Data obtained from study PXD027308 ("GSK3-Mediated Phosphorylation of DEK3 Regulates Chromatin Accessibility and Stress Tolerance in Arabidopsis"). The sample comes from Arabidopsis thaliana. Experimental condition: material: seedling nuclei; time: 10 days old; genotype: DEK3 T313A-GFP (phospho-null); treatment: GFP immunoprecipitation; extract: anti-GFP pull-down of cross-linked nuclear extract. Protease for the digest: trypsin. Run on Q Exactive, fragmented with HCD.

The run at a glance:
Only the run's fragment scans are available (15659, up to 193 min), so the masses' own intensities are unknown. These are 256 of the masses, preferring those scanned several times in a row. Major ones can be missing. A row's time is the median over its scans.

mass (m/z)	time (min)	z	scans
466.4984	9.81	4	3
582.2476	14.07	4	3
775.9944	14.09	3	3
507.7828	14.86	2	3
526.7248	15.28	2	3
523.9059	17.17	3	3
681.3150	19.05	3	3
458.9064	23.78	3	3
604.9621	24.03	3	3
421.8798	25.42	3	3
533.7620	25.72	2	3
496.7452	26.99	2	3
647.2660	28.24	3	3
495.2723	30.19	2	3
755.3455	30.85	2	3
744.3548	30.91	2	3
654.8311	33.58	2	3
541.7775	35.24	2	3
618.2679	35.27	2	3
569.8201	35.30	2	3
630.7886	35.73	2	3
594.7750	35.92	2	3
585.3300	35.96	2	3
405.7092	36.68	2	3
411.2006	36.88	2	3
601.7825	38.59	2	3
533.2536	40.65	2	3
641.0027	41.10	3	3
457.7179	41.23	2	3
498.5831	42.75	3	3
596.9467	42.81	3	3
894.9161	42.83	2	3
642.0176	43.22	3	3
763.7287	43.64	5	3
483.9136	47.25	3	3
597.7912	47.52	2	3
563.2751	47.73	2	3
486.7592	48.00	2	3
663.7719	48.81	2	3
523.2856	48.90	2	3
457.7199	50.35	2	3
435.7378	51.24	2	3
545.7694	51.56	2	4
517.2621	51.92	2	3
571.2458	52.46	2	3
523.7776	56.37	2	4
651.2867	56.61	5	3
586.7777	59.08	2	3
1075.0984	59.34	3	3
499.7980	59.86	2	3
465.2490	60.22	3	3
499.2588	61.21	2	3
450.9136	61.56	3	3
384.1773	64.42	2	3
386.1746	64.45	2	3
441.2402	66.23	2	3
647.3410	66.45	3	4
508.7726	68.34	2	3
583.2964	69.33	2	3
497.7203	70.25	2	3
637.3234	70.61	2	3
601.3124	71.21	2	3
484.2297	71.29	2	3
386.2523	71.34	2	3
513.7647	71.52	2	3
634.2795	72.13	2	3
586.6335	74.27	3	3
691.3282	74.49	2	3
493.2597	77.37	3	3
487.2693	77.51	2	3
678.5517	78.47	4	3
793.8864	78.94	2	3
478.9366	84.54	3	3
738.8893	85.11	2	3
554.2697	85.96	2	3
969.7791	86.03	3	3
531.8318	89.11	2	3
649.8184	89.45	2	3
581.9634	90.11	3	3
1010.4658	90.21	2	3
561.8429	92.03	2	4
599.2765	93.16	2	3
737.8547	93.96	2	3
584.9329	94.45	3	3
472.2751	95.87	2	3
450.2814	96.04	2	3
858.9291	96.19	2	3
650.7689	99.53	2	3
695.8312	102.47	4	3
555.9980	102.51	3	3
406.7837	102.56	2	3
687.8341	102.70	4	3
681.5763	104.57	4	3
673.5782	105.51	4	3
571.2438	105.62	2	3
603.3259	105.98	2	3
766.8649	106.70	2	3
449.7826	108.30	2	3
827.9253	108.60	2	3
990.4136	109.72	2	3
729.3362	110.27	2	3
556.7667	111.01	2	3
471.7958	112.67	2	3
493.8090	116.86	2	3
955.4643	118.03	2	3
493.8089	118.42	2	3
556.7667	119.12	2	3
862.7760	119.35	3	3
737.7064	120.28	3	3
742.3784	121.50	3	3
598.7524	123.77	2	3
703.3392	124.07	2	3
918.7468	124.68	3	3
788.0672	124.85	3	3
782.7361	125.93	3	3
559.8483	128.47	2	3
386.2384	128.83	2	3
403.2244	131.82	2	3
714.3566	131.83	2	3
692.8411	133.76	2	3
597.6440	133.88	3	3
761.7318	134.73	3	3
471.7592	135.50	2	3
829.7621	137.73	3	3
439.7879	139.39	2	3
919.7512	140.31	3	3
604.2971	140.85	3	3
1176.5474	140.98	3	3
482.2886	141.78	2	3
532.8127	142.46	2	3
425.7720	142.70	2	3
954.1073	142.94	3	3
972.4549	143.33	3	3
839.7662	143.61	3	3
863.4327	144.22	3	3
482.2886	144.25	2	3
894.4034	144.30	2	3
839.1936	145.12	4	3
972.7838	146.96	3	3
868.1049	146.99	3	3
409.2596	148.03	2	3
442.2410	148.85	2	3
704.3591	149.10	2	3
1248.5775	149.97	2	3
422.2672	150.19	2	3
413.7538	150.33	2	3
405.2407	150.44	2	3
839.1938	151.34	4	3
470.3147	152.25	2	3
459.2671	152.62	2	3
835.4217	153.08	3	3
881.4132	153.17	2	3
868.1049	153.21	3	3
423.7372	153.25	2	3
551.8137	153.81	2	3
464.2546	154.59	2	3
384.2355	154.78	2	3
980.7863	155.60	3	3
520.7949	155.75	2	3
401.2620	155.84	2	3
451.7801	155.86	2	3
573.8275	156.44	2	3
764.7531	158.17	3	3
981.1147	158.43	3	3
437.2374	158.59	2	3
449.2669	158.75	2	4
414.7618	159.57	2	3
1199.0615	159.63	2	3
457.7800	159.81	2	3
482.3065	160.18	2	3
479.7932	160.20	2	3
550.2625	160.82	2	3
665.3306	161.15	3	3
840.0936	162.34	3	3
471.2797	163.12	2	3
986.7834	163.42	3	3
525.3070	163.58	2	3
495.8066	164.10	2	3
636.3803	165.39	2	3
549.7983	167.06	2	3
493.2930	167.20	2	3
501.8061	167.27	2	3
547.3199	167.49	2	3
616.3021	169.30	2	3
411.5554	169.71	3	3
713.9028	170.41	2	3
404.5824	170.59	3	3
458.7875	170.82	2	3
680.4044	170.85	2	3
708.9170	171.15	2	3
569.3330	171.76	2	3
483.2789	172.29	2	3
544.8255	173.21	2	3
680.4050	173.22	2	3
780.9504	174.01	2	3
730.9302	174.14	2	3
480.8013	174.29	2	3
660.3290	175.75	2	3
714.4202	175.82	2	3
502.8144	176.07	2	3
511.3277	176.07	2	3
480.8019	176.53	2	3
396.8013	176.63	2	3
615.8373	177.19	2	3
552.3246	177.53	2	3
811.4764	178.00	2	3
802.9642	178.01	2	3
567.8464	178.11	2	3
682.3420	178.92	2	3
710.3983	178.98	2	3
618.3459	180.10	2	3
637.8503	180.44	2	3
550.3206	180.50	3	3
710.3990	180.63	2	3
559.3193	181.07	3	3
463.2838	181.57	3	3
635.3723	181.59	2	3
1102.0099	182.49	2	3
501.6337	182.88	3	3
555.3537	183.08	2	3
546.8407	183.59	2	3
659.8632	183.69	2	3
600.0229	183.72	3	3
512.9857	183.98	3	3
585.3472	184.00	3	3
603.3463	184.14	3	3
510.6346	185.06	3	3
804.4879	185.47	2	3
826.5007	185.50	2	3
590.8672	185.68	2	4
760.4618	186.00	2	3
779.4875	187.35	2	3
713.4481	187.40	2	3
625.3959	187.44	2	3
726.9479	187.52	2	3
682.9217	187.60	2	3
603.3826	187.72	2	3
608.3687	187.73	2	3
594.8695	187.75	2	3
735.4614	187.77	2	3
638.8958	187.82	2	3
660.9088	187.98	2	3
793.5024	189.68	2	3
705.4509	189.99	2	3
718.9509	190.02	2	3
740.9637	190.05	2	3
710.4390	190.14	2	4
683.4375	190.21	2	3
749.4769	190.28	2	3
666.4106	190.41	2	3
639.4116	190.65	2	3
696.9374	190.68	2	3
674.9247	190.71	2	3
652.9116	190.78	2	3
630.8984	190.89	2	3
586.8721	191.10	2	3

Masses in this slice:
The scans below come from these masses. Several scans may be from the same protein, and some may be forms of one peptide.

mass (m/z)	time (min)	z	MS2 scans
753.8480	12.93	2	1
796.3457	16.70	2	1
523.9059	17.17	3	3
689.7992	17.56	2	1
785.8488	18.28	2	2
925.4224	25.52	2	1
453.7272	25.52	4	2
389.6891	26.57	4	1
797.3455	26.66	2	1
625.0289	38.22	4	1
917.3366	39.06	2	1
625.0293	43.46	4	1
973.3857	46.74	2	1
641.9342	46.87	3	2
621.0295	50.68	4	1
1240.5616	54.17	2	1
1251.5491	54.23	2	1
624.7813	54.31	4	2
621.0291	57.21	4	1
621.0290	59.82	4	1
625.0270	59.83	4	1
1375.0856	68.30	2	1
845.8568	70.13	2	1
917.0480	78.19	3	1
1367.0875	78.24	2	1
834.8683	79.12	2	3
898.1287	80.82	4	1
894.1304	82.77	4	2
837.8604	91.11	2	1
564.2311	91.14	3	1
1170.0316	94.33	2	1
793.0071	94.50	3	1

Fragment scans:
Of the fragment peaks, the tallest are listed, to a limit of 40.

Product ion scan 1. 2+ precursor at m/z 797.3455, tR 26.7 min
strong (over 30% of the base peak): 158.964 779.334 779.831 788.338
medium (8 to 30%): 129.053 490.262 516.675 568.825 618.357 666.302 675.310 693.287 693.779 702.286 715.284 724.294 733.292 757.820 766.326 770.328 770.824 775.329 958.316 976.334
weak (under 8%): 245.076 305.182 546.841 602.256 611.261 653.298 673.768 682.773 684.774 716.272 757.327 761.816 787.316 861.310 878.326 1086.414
Marked peaks:
305.18,y3 +GTK
490.26,y5 +AN
618.36,y6 +K
675.31,y12^2
245.08,b2 +ED
976.33,b8
673.77,b12^2
724.29,b13^2 +T
666.30,y12-H2O^2
958.32,b8-H2O
1086.41,b9-H2O
715.28,b13-H2O^2
788.34,p-H2O^2
Best match: EDIQHEADKANGTK and a calcium ion in place of two protons (+37.947 Da), position not fixed by the fragments, uncertain, 40%; something else, uncertain, 60%
Source protein: DEK domain-containing chromatin-associated protein 3 (DEK3, Q9SUA1), if the peptide is right

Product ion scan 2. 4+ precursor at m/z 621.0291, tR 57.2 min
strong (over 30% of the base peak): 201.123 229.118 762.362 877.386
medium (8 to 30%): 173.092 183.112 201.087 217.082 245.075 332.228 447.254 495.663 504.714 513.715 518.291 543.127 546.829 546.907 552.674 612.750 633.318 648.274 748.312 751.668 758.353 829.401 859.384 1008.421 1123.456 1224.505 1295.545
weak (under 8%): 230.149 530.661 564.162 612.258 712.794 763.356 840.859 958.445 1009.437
Marked peaks:
332.23,y3 +GKK
447.25,y4 +D
518.29,y5 +A
633.32,y6 +D
762.36,y7 +E
877.39,y8 +D
1008.42,y9 +M
504.71,y9^2
1123.46,y10 +N(+0.98)
1224.51,y11 +T
612.75,y11^2
1295.55,y12 +A
648.27,y12^2
712.79,y13^2 +E
748.31,y14^2 +A
840.86,y16^2 +GQ
751.67,y21^3
229.12,b2 +VE
859.38,y8-H2O
201.12,a2
173.09,AT internal
201.09,AE internal
217.08,TN(+0.98) internal
230.15,TK internal
245.08,DE internal
Best match: VEVTKDEGQAEATN(+0.98)MDEDADGKK, secure, 99%
Source protein: DEK domain-containing chromatin-associated protein 3 (DEK3, Q9SUA1)

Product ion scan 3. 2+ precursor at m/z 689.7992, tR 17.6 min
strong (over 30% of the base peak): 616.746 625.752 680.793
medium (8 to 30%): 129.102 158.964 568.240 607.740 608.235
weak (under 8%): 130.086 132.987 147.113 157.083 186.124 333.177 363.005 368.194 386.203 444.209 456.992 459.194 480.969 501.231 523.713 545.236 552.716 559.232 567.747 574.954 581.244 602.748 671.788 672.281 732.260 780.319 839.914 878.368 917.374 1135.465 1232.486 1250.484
Marked peaks: no ion series assigned
Best match: unknown

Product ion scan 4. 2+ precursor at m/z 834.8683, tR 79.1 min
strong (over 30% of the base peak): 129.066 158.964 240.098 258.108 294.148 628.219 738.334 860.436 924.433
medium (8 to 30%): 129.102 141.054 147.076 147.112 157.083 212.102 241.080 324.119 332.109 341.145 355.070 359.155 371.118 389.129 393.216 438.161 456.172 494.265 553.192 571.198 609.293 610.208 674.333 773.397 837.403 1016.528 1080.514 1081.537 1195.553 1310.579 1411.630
Marked peaks:
147.11,y1 +K
294.15,y2 +M(+15.99)
393.22,y3 +V
494.27,y4 +T
609.29,y5 +D
738.33,y6 +E
837.40,y7 +V
924.43,y8 +S
1080.51,y10 +GV
1195.55,y11 +D
1310.58,y12 +D
1411.63,y13 +T
258.11,b2 +EQ
359.16,b3 +T
129.10,y1-H2O
674.33,y6-CH4SO
860.44,y8-CH4SO
1016.53,y10-CH4SO
240.10,b2-H2O
241.08,b2-NH3
341.15,b3-H2O
456.17,b4-H2O
571.20,b5-H2O
628.22,b6-H2O
332.11,TDD internal
389.13,TDDG internal
Best match: EQTDDGVSVEDTVM(+15.99)K, secure, 99%
Source protein: DEK domain-containing chromatin-associated protein 3 (DEK3, Q9SUA1)

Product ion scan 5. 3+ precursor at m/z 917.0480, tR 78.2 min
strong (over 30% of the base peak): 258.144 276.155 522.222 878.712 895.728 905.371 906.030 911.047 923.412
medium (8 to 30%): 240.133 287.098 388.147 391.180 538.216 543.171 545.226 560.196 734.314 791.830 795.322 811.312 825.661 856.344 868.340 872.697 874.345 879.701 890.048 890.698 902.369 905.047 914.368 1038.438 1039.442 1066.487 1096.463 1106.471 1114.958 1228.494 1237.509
Marked peaks:
276.16,y2 +EK
391.18,y3 +D
522.22,y4 +M
795.32,y7 +GTD
923.41,y8 +K
1038.44,y9 +D
287.10,b3 +DGN
388.15,b4 +T
560.20,b6 +GD
734.31,b14^2
791.83,b15^2 +D
856.34,b16^2 +E
1237.51,b23^2
258.14,y2-H2O
543.17,b6-NH3
1228.49,b23-H2O^2
911.05,p-H2O^3
538.22,IKE(+37.95)E internal
1039.44,y9+i
Best match: DGNTGDIKEEGTLVDEDKGTDMDEK plus a calcium ion in place of two protons (+37.947 Da), site not determined, uncertain, 40%; something else, uncertain, 60%
Source protein: DEK domain-containing chromatin-associated protein 3 (DEK3, Q9SUA1), if the peptide is right

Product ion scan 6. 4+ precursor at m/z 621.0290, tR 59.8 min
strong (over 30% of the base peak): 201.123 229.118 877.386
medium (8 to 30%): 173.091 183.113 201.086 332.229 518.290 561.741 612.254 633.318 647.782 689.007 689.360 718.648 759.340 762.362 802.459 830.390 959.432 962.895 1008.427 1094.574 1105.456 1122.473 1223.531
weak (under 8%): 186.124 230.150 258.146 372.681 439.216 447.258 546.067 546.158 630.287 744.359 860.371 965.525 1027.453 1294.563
The same precursor as scan 2, but 3 min later. A modification may sit on another residue here, which would move the fragments between the two sites. The peaks in common include that scan's b2, y3, y4, y5, y6, y7, y8 and y9.
Marked peaks:
332.23,y3 +GKK
447.26,y4 +D
518.29,y5 +A
633.32,y6 +D
762.36,y7 +E
877.39,y8 +D
1008.43,y9 +M
1122.47,y10 +N
561.74,y10^2
1223.53,y11 +T
612.25,y11^2
1294.56,y12 +A
647.78,y12^2
962.90,y18^2
718.65,y20^3 +TK
229.12,b2 +VE
860.37,b16^2
744.36,y7-H2O
372.68,y7-H2O^2
1105.46,y10-NH3
201.12,a2
173.09,AT internal
186.12,GK internal
201.09,Q(+0.98)A internal
230.15,TK internal
Best match: VEVTKDEGQ(+0.98)AEATNMDEDADGKK, probable, 90%
Source protein: DEK domain-containing chromatin-associated protein 3 (DEK3, Q9SUA1)

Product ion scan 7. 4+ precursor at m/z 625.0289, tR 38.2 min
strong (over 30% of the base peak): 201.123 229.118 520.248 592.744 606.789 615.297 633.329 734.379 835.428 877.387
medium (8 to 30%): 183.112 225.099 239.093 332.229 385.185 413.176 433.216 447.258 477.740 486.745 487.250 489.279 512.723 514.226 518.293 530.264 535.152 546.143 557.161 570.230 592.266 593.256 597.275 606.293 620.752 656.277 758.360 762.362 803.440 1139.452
Against scan 2, the neutral mass is about 16.00 Da heavier. The peaks in common include scan 2's b2, y3, y4, y5, y7 and y8. Moved by the same mass, divided by the ion's charge: that scan's y10 to 1139.45, y11^2 to 620.75, y12^2 to 656.28.
Marked peaks:
332.23,y3 +GKK
447.26,y4 +D
518.29,y5 +A
762.36,y7 +ED
877.39,y8 +D
1139.45,y10 +N(+0.98)M(+15.99)
570.23,y10^2
620.75,y11^2 +T
656.28,y12^2 +A
229.12,b2 +VE
201.12,a2
Best match: VEVTKDEGQAEATN(+0.98)M(+15.99)DEDADGKK, secure, 99%
Source protein: DEK domain-containing chromatin-associated protein 3 (DEK3, Q9SUA1)

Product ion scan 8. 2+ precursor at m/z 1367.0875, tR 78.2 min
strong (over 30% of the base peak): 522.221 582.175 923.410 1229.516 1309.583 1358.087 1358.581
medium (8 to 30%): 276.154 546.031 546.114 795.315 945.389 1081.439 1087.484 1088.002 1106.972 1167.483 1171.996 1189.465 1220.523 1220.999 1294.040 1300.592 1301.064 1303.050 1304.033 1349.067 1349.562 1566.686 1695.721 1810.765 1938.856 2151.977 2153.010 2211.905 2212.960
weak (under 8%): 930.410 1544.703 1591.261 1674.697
Marked peaks:
276.15,y2 +EK
522.22,y4 +MD
795.32,y7 +GTD
923.41,y8 +K
1167.48,y10 +ED
2151.98,y19
582.18,b6
1081.44,b10
1566.69,b15
1695.72,b16 +E
1810.77,b17 +D
1938.86,b18 +K
1172.00,b22^2
1229.52,b23^2 +D
1294.04,b24^2 +E
1221.00,b23-NH3^2
1358.09,p-H2O^2
1358.58,p-NH3^2
Best match: DGNTGDIKEEGTLVDEDKGTDMDEK with a sodium ion in place of a proton (+21.982 Da) (unlocalised), uncertain, 40%; something else, uncertain, 60%
Source protein: DEK domain-containing chromatin-associated protein 3 (DEK3, Q9SUA1), if the peptide is right

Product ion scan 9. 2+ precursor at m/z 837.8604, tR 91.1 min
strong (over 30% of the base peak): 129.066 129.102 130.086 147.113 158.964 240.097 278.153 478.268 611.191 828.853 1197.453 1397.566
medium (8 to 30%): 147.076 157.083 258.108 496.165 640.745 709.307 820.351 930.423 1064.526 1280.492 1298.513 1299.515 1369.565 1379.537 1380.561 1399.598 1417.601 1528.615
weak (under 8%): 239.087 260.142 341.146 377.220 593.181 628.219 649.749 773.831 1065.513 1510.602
Relative to scan 4, this peptide measures about 5.98 Da heavier. Recurring here: scan 4's b2 and y1. Shifted by that mass: that scan's y13 to 1417.60.
Marked peaks:
147.11,y1 +K
278.15,y2 +M
377.22,y3 +V
478.27,y4 +T
1064.53,y10
1417.60,y13 +TD(+21.98)D
709.31,y13^2
258.11,b2 +EQ
496.17,b4 +TD(+21.98)
611.19,b5 +D
1197.45,b11
1397.57,b13 +TV
1528.62,b14 +M
129.10,y1-H2O
130.09,y1-NH3
260.14,y2-H2O
1399.60,y13-H2O
240.10,b2-H2O
341.15,b3-H2O
593.18,b5-H2O
1280.49,b12-H2O
1510.60,b14-H2O
1369.57,a13
828.85,p-H2O^2
Best match: EQTDDGVSVEDTVMK plus a sodium ion in place of a proton (+21.982 Da), site not determined, probable, 90%
Source protein: DEK domain-containing chromatin-associated protein 3 (DEK3, Q9SUA1)

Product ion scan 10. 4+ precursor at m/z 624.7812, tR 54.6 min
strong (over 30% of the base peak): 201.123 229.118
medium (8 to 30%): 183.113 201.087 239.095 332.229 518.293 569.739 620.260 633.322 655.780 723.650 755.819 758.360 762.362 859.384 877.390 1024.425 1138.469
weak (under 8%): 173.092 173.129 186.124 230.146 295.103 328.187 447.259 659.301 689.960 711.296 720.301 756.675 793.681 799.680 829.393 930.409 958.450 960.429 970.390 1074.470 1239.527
Relative to scan 7, the neutral mass is about 0.99 Da lighter. Recurring here: scan 7's b2, y3, y4, y5, y7 and y8. Moved by the same mass, divided by the ion's charge: scan 7's y10 to 1138.47, y10^2 to 569.74, y11^2 to 620.26, y12^2 to 655.78.
Marked peaks:
332.23,y3 +GKK
447.26,y4 +D
518.29,y5 +A
633.32,y6 +D
762.36,y7 +E
877.39,y8 +D
1024.43,y9 +M(+15.99)
1138.47,y10 +N
569.74,y10^2
1239.53,y11 +T
620.26,y11^2
655.78,y12^2 +A
720.30,y13^2 +E
755.82,y14^2 +A
970.39,y18^2
689.96,y19^3 +K
723.65,y20^3 +T
756.68,y21^3 +V
799.68,y22^3 +E
229.12,b2 +VE
328.19,b3 +V
859.38,y8-H2O
960.43,y9-CH4SO
1074.47,y10-CH4SO
711.30,y13-H2O^2
201.12,a2
173.09,AT internal
186.12,GK internal
201.09,AE internal
Best match: VEVTKDEGQAEATNM(+15.99)DEDADGKK, secure, 99%
Source protein: DEK domain-containing chromatin-associated protein 3 (DEK3, Q9SUA1)

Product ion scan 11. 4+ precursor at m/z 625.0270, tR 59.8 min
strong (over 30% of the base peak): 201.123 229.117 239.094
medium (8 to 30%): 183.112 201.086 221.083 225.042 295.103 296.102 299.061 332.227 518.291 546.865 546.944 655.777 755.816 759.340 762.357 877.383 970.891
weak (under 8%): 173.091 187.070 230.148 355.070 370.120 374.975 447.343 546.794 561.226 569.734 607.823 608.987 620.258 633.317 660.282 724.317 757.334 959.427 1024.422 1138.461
The same precursor as scan 7, but 22 min later. A modification may sit on another residue here, which would move the fragments between the two sites. Recurring here: that scan's b2, y3, y5, y7 and y8.
Marked peaks:
332.23,y3 +GKK
518.29,y5 +AD
633.32,y6 +D
762.36,y7 +E
877.38,y8 +D
1024.42,y9 +M(+15.99)
1138.46,y10 +N
569.73,y10^2
620.26,y11^2 +T
655.78,y12^2 +A
755.82,y14^2 +AE
970.89,y18^2
229.12,b2 +VE
561.23,y10-NH3^2
201.12,a2
173.09,AT internal
187.07,EG internal
201.09,Q(+0.98)A internal
230.15,TK internal
Best match: VEVTKDEGQ(+0.98)AEATNM(+15.99)DEDADGKK, probable, 90%
Source protein: DEK domain-containing chromatin-associated protein 3 (DEK3, Q9SUA1)

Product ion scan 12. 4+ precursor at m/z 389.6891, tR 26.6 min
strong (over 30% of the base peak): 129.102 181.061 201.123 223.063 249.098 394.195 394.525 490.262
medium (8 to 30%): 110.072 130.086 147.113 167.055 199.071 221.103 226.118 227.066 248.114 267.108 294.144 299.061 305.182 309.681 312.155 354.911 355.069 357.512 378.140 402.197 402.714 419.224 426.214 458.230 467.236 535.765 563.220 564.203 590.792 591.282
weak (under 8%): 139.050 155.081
Marked peaks:
147.11,y1 +K
305.18,y3 +GT
419.22,y4 +N
490.26,y5 +A
309.68,y6^2 +K
402.71,y8^2 +AD
467.24,y9^2 +E
535.77,y10^2 +H
357.51,y10^3
129.10,y1-H2O
130.09,y1-NH3
402.20,y4-NH3
458.23,y9-H2O^2
590.79,y11-H2O^2
591.28,y11-NH3^2
227.07,b2-H2O
110.07,Imm-H
Best match: EDIQHEADKANGTK, secure, 99%
Source protein: DEK domain-containing chromatin-associated protein 3 (DEK3, Q9SUA1)

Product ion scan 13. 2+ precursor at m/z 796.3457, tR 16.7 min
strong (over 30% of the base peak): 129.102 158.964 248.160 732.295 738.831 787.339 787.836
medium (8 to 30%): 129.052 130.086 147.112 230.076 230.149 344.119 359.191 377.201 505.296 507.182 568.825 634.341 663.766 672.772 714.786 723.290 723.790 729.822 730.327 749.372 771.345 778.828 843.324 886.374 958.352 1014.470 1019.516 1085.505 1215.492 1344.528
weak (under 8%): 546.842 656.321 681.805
Marked peaks:
147.11,y1 +K
248.16,y2 +T
377.20,y3 +E
505.30,y4 +K
634.34,y5 +E
749.37,y6 +D
886.37,y7 +D(+21.98)
1014.47,y8 +K
1085.51,y9 +A
681.81,y11^2 +NY
738.83,y12^2 +N
230.08,b2 +DN
344.12,b3 +N
507.18,b4 +Y
843.32,b7 +AKD(+21.98)
958.35,b8 +D
1215.49,b10 +EK
1344.53,b11 +E
672.77,b11^2
723.29,b12^2 +T
129.10,y1-H2O
130.09,y1-NH3
230.15,y2-H2O
359.19,y3-H2O
729.82,y12-H2O^2
663.77,b11-H2O^2
787.34,p-H2O^2
787.84,p-NH3^2
723.79,b12^2+i
730.33,y12-H2O^2+i
Best match: DNNYAKDDEKETK and a sodium ion in place of a proton (+21.982 Da), position not fixed by the fragments, probable, 90%
Source protein: DEK domain-containing chromatin-associated protein 3 (DEK3, Q9SUA1)

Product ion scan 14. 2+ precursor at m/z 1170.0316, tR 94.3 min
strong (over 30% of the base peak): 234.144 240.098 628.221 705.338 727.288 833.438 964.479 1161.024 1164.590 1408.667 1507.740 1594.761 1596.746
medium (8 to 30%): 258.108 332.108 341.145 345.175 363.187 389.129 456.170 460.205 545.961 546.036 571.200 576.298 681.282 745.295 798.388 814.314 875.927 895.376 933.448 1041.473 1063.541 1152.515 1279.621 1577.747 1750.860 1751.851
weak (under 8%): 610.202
Compared with scan 4, this peptide measures about 670.33 Da heavier. Shared peaks include that scan's b2. Moved by the same mass: scan 4's y2 to 964.48 (y8 here), y3 to 1063.54 (y9 here), y4 to 1164.59 (y10 here), y5 to 1279.62 (y11 here), y6 to 1408.67 (y12 here).
Marked peaks:
234.14,y2 +SK
363.19,y3 +E
576.30,y5 +NV
705.34,y6 +E
833.44,y7 +K
964.48,y8 +M
1063.54,y9 +V
1164.59,y10 +T
1279.62,y11 +D
1408.67,y12 +E
1507.74,y13 +V
1594.76,y14 +S
1750.86,y16 +GV
875.93,y16^2
933.45,y17^2 +D
1041.47,y19^2 +TD
258.11,b2 +EQ
745.30,b7
345.18,y3-H2O
1577.75,y14-NH3
240.10,b2-H2O
341.15,b3-H2O
456.17,b4-H2O
571.20,b5-H2O
628.22,b6-H2O
727.29,b7-H2O
814.31,b8-H2O
1161.02,p-H2O^2
332.11,TDD internal
389.13,TDDG internal
1751.85,y16+i
Best match: EQTDDGVSVEDTVMKENVESK, secure, 99%
Source protein: DEK domain-containing chromatin-associated protein 3 (DEK3, Q9SUA1)

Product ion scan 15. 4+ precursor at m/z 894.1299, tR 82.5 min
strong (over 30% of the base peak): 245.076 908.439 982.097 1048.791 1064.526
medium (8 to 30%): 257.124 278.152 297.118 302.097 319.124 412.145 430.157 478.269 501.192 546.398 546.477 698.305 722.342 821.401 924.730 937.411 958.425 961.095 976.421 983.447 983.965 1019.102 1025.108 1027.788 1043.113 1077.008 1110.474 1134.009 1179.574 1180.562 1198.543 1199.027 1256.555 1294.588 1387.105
Against scan 9, the neutral mass is about 1898.78 Da heavier. Recurring here: scan 9's y2, y4 and y10.
Marked peaks:
278.15,y2 +MK
478.27,y4 +TV
722.34,y6 +ED
821.40,y7 +V
908.44,y8 +S
1064.53,y10 +GV
1179.57,y11 +D
1294.59,y12 +D
1134.01,y21^2
1198.54,y22^2 +E
924.73,y25^3 +NM(+15.99)D
958.43,y26^3 +T
982.10,y27^3 +A
1025.11,y28^3 +E
1048.79,y29^3 +A
1110.47,y31^3 +GQ
245.08,b2 +DE
302.10,b3 +G
430.16,b4 +Q
501.19,b5 +A
412.15,b4-H2O
257.12,GQA internal
Best match: DEGQAEATNM(+15.99)DEDADGKKEQTDDGVSVEDTVMK, secure, 99%
Source protein: DEK domain-containing chromatin-associated protein 3 (DEK3, Q9SUA1)

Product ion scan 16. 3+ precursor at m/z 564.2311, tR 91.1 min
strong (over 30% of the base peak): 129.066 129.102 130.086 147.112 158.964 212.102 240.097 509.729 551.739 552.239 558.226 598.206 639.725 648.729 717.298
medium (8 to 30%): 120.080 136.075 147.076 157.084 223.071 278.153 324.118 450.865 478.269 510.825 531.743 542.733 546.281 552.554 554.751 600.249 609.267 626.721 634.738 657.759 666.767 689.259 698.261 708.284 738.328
Compared with scan 9, the neutral mass is about 15.97 Da heavier. Recurring here: scan 9's y1, y2 and y4. Shifted by that mass, divided by the ion's charge: that scan's y13^2 to 717.30.
Marked peaks:
147.11,y1 +K
278.15,y2 +M
478.27,y4 +TV
551.74,y10^2
666.77,y12^2 +DD
717.30,y13^2 +T
129.10,y1-H2O
130.09,y1-NH3
542.73,y10-H2O^2
600.25,y11-H2O^2
657.76,y12-H2O^2
708.28,y13-H2O^2
240.10,b2-H2O
558.23,p-H2O^3
552.24,y10^2+i
Best match: EQTDDGVSVEDTVMK with a calcium ion in place of two protons (+37.947 Da) (unlocalised), probable, 90%
Source protein: DEK domain-containing chromatin-associated protein 3 (DEK3, Q9SUA1)

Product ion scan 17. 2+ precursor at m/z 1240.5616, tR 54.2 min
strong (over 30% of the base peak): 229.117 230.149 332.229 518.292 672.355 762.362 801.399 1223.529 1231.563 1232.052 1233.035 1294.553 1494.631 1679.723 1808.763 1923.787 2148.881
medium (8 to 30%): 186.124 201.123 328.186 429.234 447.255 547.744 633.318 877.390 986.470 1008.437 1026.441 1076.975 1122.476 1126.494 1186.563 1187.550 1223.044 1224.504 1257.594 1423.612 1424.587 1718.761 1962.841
Relative to scan 6, the neutral mass is about 0.98 Da lighter. Shared peaks include scan 6's y5, y6, y7, y8, y9, y10, y11 and y12.
Marked peaks:
332.23,y3 +GKK
447.26,y4 +D
518.29,y5 +A
633.32,y6 +D
762.36,y7 +E
877.39,y8 +D
1008.44,y9 +M
1122.48,y10 +N
1223.53,y11 +T
1294.55,y12 +A
1423.61,y13 +E
1494.63,y14 +A
1679.72,y16 +GQ
1808.76,y17 +E
1923.79,y18 +D
1026.44,y19^2 +K
1076.98,y20^2 +T
1126.49,y21^2 +V
229.12,b2 +VE
328.19,b3 +V
429.23,b4 +T
672.36,b6 +KD
801.40,b7 +E
986.47,b9 +GQ
1186.56,b11 +AE
1257.59,b12 +A
1718.76,b16
1962.84,b18 +ED
2148.88,b20 +AD
201.12,a2
1231.56,p-H2O^2
1232.05,p-NH3^2
186.12,GK internal
230.15,TK internal
Best match: VEVTKDEGQAEATNMDEDADGKK, secure, 99%
Source protein: DEK domain-containing chromatin-associated protein 3 (DEK3, Q9SUA1)

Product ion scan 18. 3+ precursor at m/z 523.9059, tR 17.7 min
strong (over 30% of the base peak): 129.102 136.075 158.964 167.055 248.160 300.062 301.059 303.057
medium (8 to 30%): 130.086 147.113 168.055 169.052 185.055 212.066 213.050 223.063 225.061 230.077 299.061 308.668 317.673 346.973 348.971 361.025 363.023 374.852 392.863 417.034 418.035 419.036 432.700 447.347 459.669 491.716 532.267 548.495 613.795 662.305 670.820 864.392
Compared with scan 13, this peptide measures about 21.98 Da lighter. The peaks in common include that scan's b2, y1 and y2. Moved by the same mass, divided by the ion's charge: that scan's y7 to 864.39, y11^2 to 670.82.
Marked peaks:
147.11,y1 +K
248.16,y2 +T
317.67,y5^2 +EKE
864.39,y7 +DD
432.70,y7^2
532.27,y9^2 +AK
613.80,y10^2 +Y
670.82,y11^2 +N
230.08,b2 +DN
129.10,y1-H2O
130.09,y1-NH3
308.67,y5-H2O^2
662.31,y11-NH3^2
212.07,b2-H2O
213.05,b2-NH3
136.08,Imm-Y
Best match: DNNYAKDDEKETK, secure, 99%
Source protein: DEK domain-containing chromatin-associated protein 3 (DEK3, Q9SUA1)

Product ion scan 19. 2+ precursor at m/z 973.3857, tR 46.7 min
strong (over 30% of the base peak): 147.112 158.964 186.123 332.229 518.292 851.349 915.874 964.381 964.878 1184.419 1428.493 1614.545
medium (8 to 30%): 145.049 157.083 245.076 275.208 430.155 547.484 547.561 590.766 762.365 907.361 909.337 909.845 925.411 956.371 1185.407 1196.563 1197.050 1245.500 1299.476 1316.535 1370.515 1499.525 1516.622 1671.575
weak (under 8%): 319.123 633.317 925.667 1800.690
Against scan 17, this peptide measures about 534.35 Da lighter. Shared peaks include scan 17's y3, y5, y6 and y7. Shifted by that mass: that scan's b16 to 1184.42 (b11 here), b18 to 1428.49 (b13 here), b20 to 1614.55 (b15 here).
Marked peaks:
147.11,y1 +K
275.21,y2 +K
332.23,y3 +G
518.29,y5 +AD
633.32,y6 +D
762.37,y7 +E
1245.50,y11
1316.54,y12 +A
1516.62,y14 +AE
851.35,y16^2 +GQ
915.87,y17^2 +E
245.08,b2 +DE
430.16,b4 +GQ
1184.42,b11
1428.49,b13 +ED
1499.53,b14 +A
1614.55,b15 +D
1671.58,b16 +G
907.36,y17-NH3^2
964.38,p-H2O^2
964.88,p-NH3^2
186.12,GK internal
Best match: DEGQAEATNMDEDADGKK with a sodium ion in place of a proton (+21.982 Da) (unlocalised), probable, 90%
Source protein: DEK domain-containing chromatin-associated protein 3 (DEK3, Q9SUA1)

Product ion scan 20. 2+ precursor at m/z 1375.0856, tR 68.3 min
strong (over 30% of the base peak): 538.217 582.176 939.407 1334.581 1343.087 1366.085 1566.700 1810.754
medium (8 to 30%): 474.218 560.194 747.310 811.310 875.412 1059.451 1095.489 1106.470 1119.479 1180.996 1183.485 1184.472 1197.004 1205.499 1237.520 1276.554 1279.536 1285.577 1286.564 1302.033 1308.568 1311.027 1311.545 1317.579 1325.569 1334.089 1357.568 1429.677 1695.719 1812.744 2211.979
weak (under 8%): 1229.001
Marked peaks:
538.22,y4
811.31,y7 +GTD
939.41,y8 +K
1183.49,y10 +ED
1095.49,y19^2
1317.58,y24^2
560.19,b6
1059.45,b10
1429.68,b14
1566.70,b15 +D(+21.98)
1695.72,b16 +E
1810.75,b17 +D
2211.98,b21
1106.47,b21^2
1237.52,b23^2 +M(+15.99)D
1302.03,b24^2 +E
474.22,y4-CH4SO
747.31,y7-CH4SO
875.41,y8-CH4SO
1119.48,y10-CH4SO
1285.58,y24-CH4SO^2
1308.57,y24-H2O^2
1229.00,b23-NH3^2
1343.09,p-CH4SO^2
1366.09,p-H2O^2
Best match: DGNTGDIKEEGTLVDEDKGTDM(+15.99)DEK and a sodium ion in place of a proton (+21.982 Da), position not fixed by the fragments, uncertain, 40%; something else, uncertain, 60%
Source protein: DEK domain-containing chromatin-associated protein 3 (DEK3, Q9SUA1), if the peptide is right

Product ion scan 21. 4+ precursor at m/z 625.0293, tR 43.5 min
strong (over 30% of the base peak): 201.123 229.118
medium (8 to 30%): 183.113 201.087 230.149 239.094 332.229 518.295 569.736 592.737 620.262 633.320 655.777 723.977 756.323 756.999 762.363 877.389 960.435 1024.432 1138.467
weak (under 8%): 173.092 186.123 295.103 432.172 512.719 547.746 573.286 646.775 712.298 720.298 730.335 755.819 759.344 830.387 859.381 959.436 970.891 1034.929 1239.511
The same precursor as scan 7, but 5 min later. A modification may sit on another residue here, which would move the fragments between the two sites. Shared peaks include scan 7's b2, y3, y5, y7 and y8.
Marked peaks:
332.23,y3 +GKK
518.30,y5 +AD
633.32,y6 +D
762.36,y7 +E
877.39,y8 +D
1024.43,y9 +M(+15.99)
512.72,y9^2
1138.47,y10 +N
569.74,y10^2
1239.51,y11 +T
620.26,y11^2
655.78,y12^2 +A
720.30,y13^2 +E
755.82,y14^2 +A
970.89,y18^2
1034.93,y19^2 +K
723.98,y20^3 +T
757.00,y21^3 +V
229.12,b2 +VE
859.38,y8-H2O
646.78,y12-H2O^2
201.12,a2
173.09,AT internal
186.12,GK internal
201.09,Q(+0.98)A internal
230.15,TK internal
756.32,y14^2+i
Best match: VEVTKDEGQ(+0.98)AEATNM(+15.99)DEDADGKK, favoured, 80%; VEVTKDEGQAEATNM(+15.99)DEDADGKK isolated at M+1, outside chance, 10%
Either deamidation, or the instrument picked a heavier isotope.
Source protein: DEK domain-containing chromatin-associated protein 3 (DEK3, Q9SUA1)

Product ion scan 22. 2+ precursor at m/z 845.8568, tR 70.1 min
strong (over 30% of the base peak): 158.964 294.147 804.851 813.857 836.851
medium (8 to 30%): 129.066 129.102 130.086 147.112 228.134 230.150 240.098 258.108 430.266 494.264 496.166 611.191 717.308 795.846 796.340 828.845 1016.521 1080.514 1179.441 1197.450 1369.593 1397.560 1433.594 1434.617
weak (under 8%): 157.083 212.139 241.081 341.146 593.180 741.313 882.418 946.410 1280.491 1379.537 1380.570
Marked peaks:
147.11,y1 +K
294.15,y2 +M(+15.99)
494.26,y4 +TV
1080.51,y10
1433.59,y13 +TDD(+21.98)
717.31,y13^2
258.11,b2 +EQ
611.19,b5 +TDD(+21.98)
1197.45,b11
1397.56,b13 +TV
129.10,y1-H2O
130.09,y1-NH3
230.15,y2-CH4SO
430.27,y4-CH4SO
1016.52,y10-CH4SO
240.10,b2-H2O
241.08,b2-NH3
341.15,b3-H2O
593.18,b5-H2O
1179.44,b11-H2O
1280.49,b12-H2O
813.86,p-CH4SO^2
836.85,p-H2O^2
Best match: EQTDDGVSVEDTVM(+15.99)K and a sodium ion in place of a proton (+21.982 Da), position not fixed by the fragments, uncertain, 40%; something else, uncertain, 60%
Source protein: DEK domain-containing chromatin-associated protein 3 (DEK3, Q9SUA1), if the peptide is right

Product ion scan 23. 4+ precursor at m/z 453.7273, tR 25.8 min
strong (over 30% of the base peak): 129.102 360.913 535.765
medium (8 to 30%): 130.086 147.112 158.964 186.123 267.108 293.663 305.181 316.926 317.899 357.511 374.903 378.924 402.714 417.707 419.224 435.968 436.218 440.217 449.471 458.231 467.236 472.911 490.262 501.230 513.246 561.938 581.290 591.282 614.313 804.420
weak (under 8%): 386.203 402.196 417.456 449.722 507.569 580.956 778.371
Compared with scan 12, the neutral mass is about 256.15 Da heavier. The peaks in common include scan 12's y1, y3, y4, y5, y8^2, y9^2, y10^2 and y10^3.
Marked peaks:
147.11,y1 +K
305.18,y3 +GT
419.22,y4 +N
490.26,y5 +A
804.42,y8 +ADK
402.71,y8^2
467.24,y9^2 +E
535.77,y10^2 +H
357.51,y10^3
778.37,y14^2
580.96,y16^3 +GK
435.97,y16^4
386.20,b4
501.23,b5 +D
614.31,b6 +I
440.22,b8^2 +QH
129.10,y1-H2O
130.09,y1-NH3
402.20,y4-NH3
458.23,y9-H2O^2
591.28,y11-NH3^2
449.47,p-NH3^4
186.12,GK internal
267.11,HE internal
436.22,y16^4+i
449.72,p-NH3^4+i
581.29,y16^3+i
Best match: AGKEDIQHEADKANGTK, secure, 99%
Source protein: DEK domain-containing chromatin-associated protein 3 (DEK3, Q9SUA1)

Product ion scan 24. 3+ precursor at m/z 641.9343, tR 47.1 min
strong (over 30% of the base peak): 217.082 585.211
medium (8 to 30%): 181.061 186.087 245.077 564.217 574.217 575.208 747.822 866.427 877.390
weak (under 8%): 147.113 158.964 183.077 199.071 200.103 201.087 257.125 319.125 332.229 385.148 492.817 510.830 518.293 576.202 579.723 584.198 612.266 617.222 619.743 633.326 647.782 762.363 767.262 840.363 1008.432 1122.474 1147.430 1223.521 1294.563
Against scan 19, the neutral mass is about 21.98 Da lighter. Shared peaks include that scan's b2, y1, y3, y5, y6 and y7. Shifted by that mass, divided by the ion's charge: scan 19's y11 to 1223.52, y12 to 1294.56, y16^2 to 840.36.
Marked peaks:
147.11,y1 +K
332.23,y3 +GK
518.29,y5 +AD
633.33,y6 +D
762.36,y7 +E
877.39,y8 +D
1008.43,y9 +M
1122.47,y10 +N
1223.52,y11 +T
612.27,y11^2
1294.56,y12 +A
647.78,y12^2
747.82,y14^2 +AE
840.36,y16^2 +GQ
245.08,b2 +DE
217.08,a2
257.13,GQA internal
Best match: DEGQAEATNMDEDADGKK, secure, 99%
Source protein: DEK domain-containing chromatin-associated protein 3 (DEK3, Q9SUA1)

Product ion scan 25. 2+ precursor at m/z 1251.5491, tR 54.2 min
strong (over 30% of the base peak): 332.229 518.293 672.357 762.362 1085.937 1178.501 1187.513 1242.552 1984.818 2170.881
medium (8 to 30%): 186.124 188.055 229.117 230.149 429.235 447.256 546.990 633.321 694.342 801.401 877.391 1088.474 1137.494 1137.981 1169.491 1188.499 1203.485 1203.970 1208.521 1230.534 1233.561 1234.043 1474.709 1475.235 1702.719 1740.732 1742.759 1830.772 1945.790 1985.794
Compared with scan 17, this peptide measures about 21.97 Da heavier. Recurring here: that scan's b6, b7, y3, y4, y5, y6, y7 and y8. Shifted by that mass, divided by the ion's charge: that scan's b16 to 1740.73, b18 to 1984.82, b20 to 2170.88, y18 to 1945.79, y21^2 to 1137.49.
Marked peaks:
332.23,y3 +GKK
447.26,y4 +D
518.29,y5 +A
633.32,y6 +D
762.36,y7 +E
877.39,y8 +D
1945.79,y18
1137.49,y21^2 +VTK
229.12,b2 +VE
429.24,b4 +VT
672.36,b6 +KD
801.40,b7 +E
1740.73,b16
1984.82,b18 +ED
2170.88,b20 +AD
1085.94,b20^2
1178.50,b22^2 +GK
1169.49,b22-H2O^2
1242.55,p-H2O^2
186.12,GK internal
230.15,TK internal
Best match: VEVTKDEGQAEATNMDEDADGKK and a sodium ion in place of a proton (+21.982 Da), position not fixed by the fragments, probable, 90%
Source protein: DEK domain-containing chromatin-associated protein 3 (DEK3, Q9SUA1)

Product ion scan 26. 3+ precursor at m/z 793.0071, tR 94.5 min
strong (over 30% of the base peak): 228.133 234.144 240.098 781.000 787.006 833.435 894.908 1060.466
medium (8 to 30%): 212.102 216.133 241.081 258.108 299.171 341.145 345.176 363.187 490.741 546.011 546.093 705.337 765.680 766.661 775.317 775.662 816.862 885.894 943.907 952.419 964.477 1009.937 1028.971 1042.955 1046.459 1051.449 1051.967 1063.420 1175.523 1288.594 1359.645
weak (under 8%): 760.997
Relative to scan 14, the neutral mass is about 37.95 Da heavier. The peaks in common include scan 14's b2, y2, y3, y6, y7 and y8. Moved by the same mass, divided by the ion's charge: that scan's y16^2 to 894.91, y17^2 to 952.42, y19^2 to 1060.47.
Marked peaks:
234.14,y2 +SK
363.19,y3 +E
705.34,y6 +ENV
833.44,y7 +K
964.48,y8 +M
816.86,y14^2
894.91,y16^2 +GV
952.42,y17^2 +D
1009.94,y18^2 +D
1060.47,y19^2 +T
258.11,b2 +EQ
216.13,y2-H2O
345.18,y3-H2O
885.89,y16-H2O^2
943.91,y17-NH3^2
1051.45,y19-H2O^2
240.10,b2-H2O
241.08,b2-NH3
341.15,b3-H2O
1063.42,b19-H2O^2
787.01,p-H2O^3
Best match: EQTDDGVSVEDTVMKENVESK, carrying a calcium ion in place of two protons (+37.947 Da) at an undetermined site, probable, 90%
Source protein: DEK domain-containing chromatin-associated protein 3 (DEK3, Q9SUA1)

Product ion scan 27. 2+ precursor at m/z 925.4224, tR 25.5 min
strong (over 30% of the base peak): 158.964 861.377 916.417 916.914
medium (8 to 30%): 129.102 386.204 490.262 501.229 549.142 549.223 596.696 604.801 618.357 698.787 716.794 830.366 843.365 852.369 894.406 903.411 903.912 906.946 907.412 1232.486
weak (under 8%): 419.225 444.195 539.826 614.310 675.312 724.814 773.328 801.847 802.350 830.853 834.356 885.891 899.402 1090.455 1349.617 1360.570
Compared with scan 23, the neutral mass is about 37.95 Da heavier. Recurring here: that scan's b4, b5, b6, y4 and y5.
Marked peaks:
419.23,y4
490.26,y5 +A
618.36,y6 +K
1349.62,y12
675.31,y12^2
861.38,y15^2 +KED
386.20,b4
501.23,b5 +D
614.31,b6 +I
1232.49,b11
1360.57,b12 +K
773.33,b14^2 +AN
801.85,b15^2 +G
852.37,b16^2 +T
129.10,y1-H2O
1090.46,y10-H2O
843.37,b16-H2O^2
916.42,p-H2O^2
916.91,p-NH3^2
802.35,b15^2+i
Best match: AGKEDIQHEADKANGTK with a calcium ion in place of two protons (+37.947 Da) (unlocalised), probable, 90%
Source protein: DEK domain-containing chromatin-associated protein 3 (DEK3, Q9SUA1)

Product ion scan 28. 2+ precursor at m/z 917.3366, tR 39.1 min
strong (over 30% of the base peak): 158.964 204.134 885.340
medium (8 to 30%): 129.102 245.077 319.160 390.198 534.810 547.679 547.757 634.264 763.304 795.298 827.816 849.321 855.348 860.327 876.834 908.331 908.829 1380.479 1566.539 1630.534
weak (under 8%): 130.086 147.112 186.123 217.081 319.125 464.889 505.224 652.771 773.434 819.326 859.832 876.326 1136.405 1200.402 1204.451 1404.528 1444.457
Against scan 19, this peptide measures about 112.10 Da lighter. Shared peaks include scan 19's b2 and y1. Moved by the same mass, divided by the ion's charge: scan 19's y12 to 1204.45 (y11 here), y14 to 1404.53 (y13 here), y16^2 to 795.30 (y15^2 here), y17^2 to 859.83 (y16^2 here).
Marked peaks:
147.11,y1 +K
204.13,y2 +G
319.16,y3 +D
390.20,y4 +A
505.22,y5 +D
634.26,y6 +E
1204.45,y11
1404.53,y13 +AE
795.30,y15^2 +GQ
859.83,y16^2 +E
245.08,b2 +DE
1200.40,b11
1444.46,b13 +ED
1630.53,b15 +AD
129.10,y1-H2O
130.09,y1-NH3
186.12,y2-H2O
763.30,y15-CH4SO^2
1136.41,b11-CH4SO
1380.48,b13-CH4SO
1566.54,b15-CH4SO
217.08,a2
885.34,p-CH4SO^2
908.33,p-H2O^2
908.83,p-NH3^2
860.33,y16^2+i
Best match: DEGQAEATNM(+15.99)DEDADGK + a sodium ion in place of a proton (+21.982 Da) (site open), probable, 90%
Source protein: DEK domain-containing chromatin-associated protein 3 (DEK3, Q9SUA1)

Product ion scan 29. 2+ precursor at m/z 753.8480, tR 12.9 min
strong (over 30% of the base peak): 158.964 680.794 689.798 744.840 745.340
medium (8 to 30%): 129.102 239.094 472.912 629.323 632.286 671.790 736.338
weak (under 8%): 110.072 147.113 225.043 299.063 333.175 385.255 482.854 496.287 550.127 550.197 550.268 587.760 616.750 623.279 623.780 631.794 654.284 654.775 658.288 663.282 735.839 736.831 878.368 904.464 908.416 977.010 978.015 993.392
Marked peaks:
147.11,y1 +K
333.18,y3 +AD
878.37,y7
993.39,y8 +D
654.28,y11^2 +GKE
689.80,y12^2 +A
385.26,b4
629.32,b6 +ED
587.76,b10^2
623.28,b11^2 +A
680.79,b12^2 +D
129.10,y1-H2O
496.29,b5-H2O
671.79,b12-H2O^2
744.84,p-H2O^2
745.34,p-NH3^2
110.07,Imm-H
623.78,b11^2+i
Best match: KAGKEDIQHEADK, carrying a calcium ion in place of two protons (+37.947 Da) at an undetermined site, probable, 90%
Source protein: DEK domain-containing chromatin-associated protein 3 (DEK3, Q9SUA1)

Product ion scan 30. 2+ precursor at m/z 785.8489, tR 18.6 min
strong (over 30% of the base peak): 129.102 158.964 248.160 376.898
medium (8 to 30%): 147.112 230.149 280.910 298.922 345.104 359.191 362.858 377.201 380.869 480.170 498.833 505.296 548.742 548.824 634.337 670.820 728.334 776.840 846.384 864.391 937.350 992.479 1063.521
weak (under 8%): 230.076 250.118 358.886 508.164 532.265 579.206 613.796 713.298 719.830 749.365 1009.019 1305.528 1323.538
Relative to scan 18, the neutral mass is about 0.99 Da heavier. Recurring here: scan 18's b2, y1, y2, y7, y9^2 and y10^2.
Marked peaks:
147.11,y1 +K
248.16,y2 +T
377.20,y3 +E
505.30,y4 +K
634.34,y5 +E
749.37,y6 +D
864.39,y7 +D
992.48,y8 +K
1063.52,y9 +A
532.27,y9^2
613.80,y10^2 +Y
728.33,y12^2 +NN(+0.98)
230.08,b2 +DN
345.10,b3 +N(+0.98)
508.16,b4 +Y
579.21,b5 +A
937.35,b8 +KDD
1323.54,b11 +EKE
129.10,y1-H2O
230.15,y2-H2O
359.19,y3-H2O
846.38,y7-H2O
1305.53,b11-H2O
480.17,a4
776.84,p-H2O^2
Best match: DNN(+0.98)YAKDDEKETK, uncertain, 60%; DN(+0.98)NYAKDDEKETK, uncertain, 40%
Same sequence; the site is what is uncertain.
Source protein: DEK domain-containing chromatin-associated protein 3 (DEK3, Q9SUA1)

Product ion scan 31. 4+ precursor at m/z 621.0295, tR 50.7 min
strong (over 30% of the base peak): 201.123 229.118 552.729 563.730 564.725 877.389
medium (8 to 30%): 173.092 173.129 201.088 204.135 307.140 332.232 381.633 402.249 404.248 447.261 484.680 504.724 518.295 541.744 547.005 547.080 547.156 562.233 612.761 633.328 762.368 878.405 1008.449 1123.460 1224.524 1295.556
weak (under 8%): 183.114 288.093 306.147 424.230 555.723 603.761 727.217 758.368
Same precursor as scan 2, but 7 min earlier. Recurring here: that scan's y6, y7, y8, y9^2, y10, y11, y11^2 and y12.
Marked peaks:
332.23,y3 +GKK
447.26,y4 +D
518.30,y5 +A
633.33,y6 +D
762.37,y7 +E
877.39,y8 +D
1008.45,y9 +M
504.72,y9^2
1123.46,y10 +N(+0.98)
562.23,y10^2
1224.52,y11 +T
612.76,y11^2
1295.56,y12 +A
229.12,b2 +VE
603.76,y11-H2O^2
201.12,a2
173.09,AT internal
201.09,AE internal
Best match: VEVTKDEGQAEATN(+0.98)MDEDADGKK, secure, 99%
Source protein: DEK domain-containing chromatin-associated protein 3 (DEK3, Q9SUA1)

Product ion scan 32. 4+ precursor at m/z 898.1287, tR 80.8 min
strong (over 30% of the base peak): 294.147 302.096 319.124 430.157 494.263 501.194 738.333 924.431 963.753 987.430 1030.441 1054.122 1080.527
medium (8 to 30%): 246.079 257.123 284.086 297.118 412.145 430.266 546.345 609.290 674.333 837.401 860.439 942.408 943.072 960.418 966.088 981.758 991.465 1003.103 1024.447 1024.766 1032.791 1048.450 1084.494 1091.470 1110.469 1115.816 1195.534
Relative to scan 15, this peptide measures about 16.00 Da heavier. The peaks in common include scan 15's b3, b4 and b5. Shifted by that mass: that scan's y2 to 294.15, y4 to 494.26, y6 to 738.33, y7 to 837.40, y8 to 924.43.
Marked peaks:
294.15,y2 +M(+15.99)K
494.26,y4 +TV
609.29,y5 +D
738.33,y6 +E
837.40,y7 +V
924.43,y8 +S
1080.53,y10 +GV
1195.53,y11 +D
991.47,y18^2
1084.49,y20^2 +AD
963.75,y26^3
987.43,y27^3 +A
1030.44,y28^3 +E
1054.12,y29^3 +A
1115.82,y31^3 +GQ
302.10,b3 +DEG
430.16,b4 +Q
501.19,b5 +A
430.27,y4-CH4SO
674.33,y6-CH4SO
860.44,y8-CH4SO
284.09,b3-H2O
412.15,b4-H2O
257.12,GQA internal
Best match: DEGQAEATNM(+15.99)DEDADGKKEQTDDGVSVEDTVM(+15.99)K, secure, 99%
Source protein: DEK domain-containing chromatin-associated protein 3 (DEK3, Q9SUA1)

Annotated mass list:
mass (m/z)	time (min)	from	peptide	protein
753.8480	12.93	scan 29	KAGKEDIQHEADK with a calcium ion in place of two protons (+37.947 Da) (unlocalised)	DEK3
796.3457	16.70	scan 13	DNNYAKDDEKETK plus a sodium ion in place of a proton (+21.982 Da), site not determined	DEK3
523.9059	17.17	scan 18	DNNYAKDDEKETK	DEK3
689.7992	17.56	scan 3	unknown	-
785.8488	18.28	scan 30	DNN(+0.98)YAKDDEKETK (site uncertain)	DEK3
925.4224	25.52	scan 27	AGKEDIQHEADKANGTK + a calcium ion in place of two protons (+37.947 Da) (site open)	DEK3
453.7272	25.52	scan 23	AGKEDIQHEADKANGTK	DEK3
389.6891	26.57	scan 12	EDIQHEADKANGTK	DEK3
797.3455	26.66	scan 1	EDIQHEADKANGTK plus a calcium ion in place of two protons (+37.947 Da), site not determined (only a guess)	DEK3, if the peptide is right
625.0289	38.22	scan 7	VEVTKDEGQAEATN(+0.98)M(+15.99)DEDADGKK	DEK3
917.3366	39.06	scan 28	DEGQAEATNM(+15.99)DEDADGK with a sodium ion in place of a proton (+21.982 Da) (unlocalised)	DEK3
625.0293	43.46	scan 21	VEVTKDEGQ(+0.98)AEATNM(+15.99)DEDADGKK (uncertain)	DEK3
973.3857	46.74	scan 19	DEGQAEATNMDEDADGKK plus a sodium ion in place of a proton (+21.982 Da), site not determined	DEK3
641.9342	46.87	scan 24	DEGQAEATNMDEDADGKK	DEK3
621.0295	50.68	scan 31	VEVTKDEGQAEATN(+0.98)MDEDADGKK	DEK3
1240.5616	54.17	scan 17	VEVTKDEGQAEATNMDEDADGKK	DEK3
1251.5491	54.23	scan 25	VEVTKDEGQAEATNMDEDADGKK with a sodium ion in place of a proton (+21.982 Da) (unlocalised)	DEK3
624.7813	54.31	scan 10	VEVTKDEGQAEATNM(+15.99)DEDADGKK	DEK3
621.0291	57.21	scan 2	VEVTKDEGQAEATN(+0.98)MDEDADGKK	DEK3
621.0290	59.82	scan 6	VEVTKDEGQ(+0.98)AEATNMDEDADGKK	DEK3
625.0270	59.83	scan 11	VEVTKDEGQ(+0.98)AEATNM(+15.99)DEDADGKK	DEK3
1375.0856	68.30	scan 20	DGNTGDIKEEGTLVDEDKGTDM(+15.99)DEK + a sodium ion in place of a proton (+21.982 Da) (site open) (only a guess)	DEK3, if the peptide is right
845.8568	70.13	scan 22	EQTDDGVSVEDTVM(+15.99)K with a sodium ion in place of a proton (+21.982 Da); the site is not settled (only a guess)	DEK3, if the peptide is right
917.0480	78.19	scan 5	DGNTGDIKEEGTLVDEDKGTDMDEK and a calcium ion in place of two protons (+37.947 Da), position not fixed by the fragments (only a guess)	DEK3, if the peptide is right
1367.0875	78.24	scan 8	DGNTGDIKEEGTLVDEDKGTDMDEK and a sodium ion in place of a proton (+21.982 Da), position not fixed by the fragments (only a guess)	DEK3, if the peptide is right
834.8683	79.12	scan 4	EQTDDGVSVEDTVM(+15.99)K	DEK3
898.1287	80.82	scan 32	DEGQAEATNM(+15.99)DEDADGKKEQTDDGVSVEDTVM(+15.99)K	DEK3
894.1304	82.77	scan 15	DEGQAEATNM(+15.99)DEDADGKKEQTDDGVSVEDTVMK	DEK3
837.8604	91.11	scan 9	EQTDDGVSVEDTVMK with a sodium ion in place of a proton (+21.982 Da) (unlocalised)	DEK3
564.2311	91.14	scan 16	EQTDDGVSVEDTVMK with a calcium ion in place of two protons (+37.947 Da) (unlocalised)	DEK3
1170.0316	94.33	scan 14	EQTDDGVSVEDTVMKENVESK	DEK3
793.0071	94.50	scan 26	EQTDDGVSVEDTVMKENVESK with a calcium ion in place of two protons (+37.947 Da); the site is not settled	DEK3

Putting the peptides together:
- Scans 2, 4, 6, 7, 9, 10, 11, 12, 13, 14, 15, 16, 17, 18, 19, 21, 23, 24, 25, 26, 27, 28, 29, 30, 31 and 32: 10 peptides of DEK domain-containing chromatin-associated protein 3 (DEK3, Q9SUA1). These scans cover residues 90-146 and 157-174 of its 763 residues. Scans 1, 5, 8, 20 and 22 may belong here too.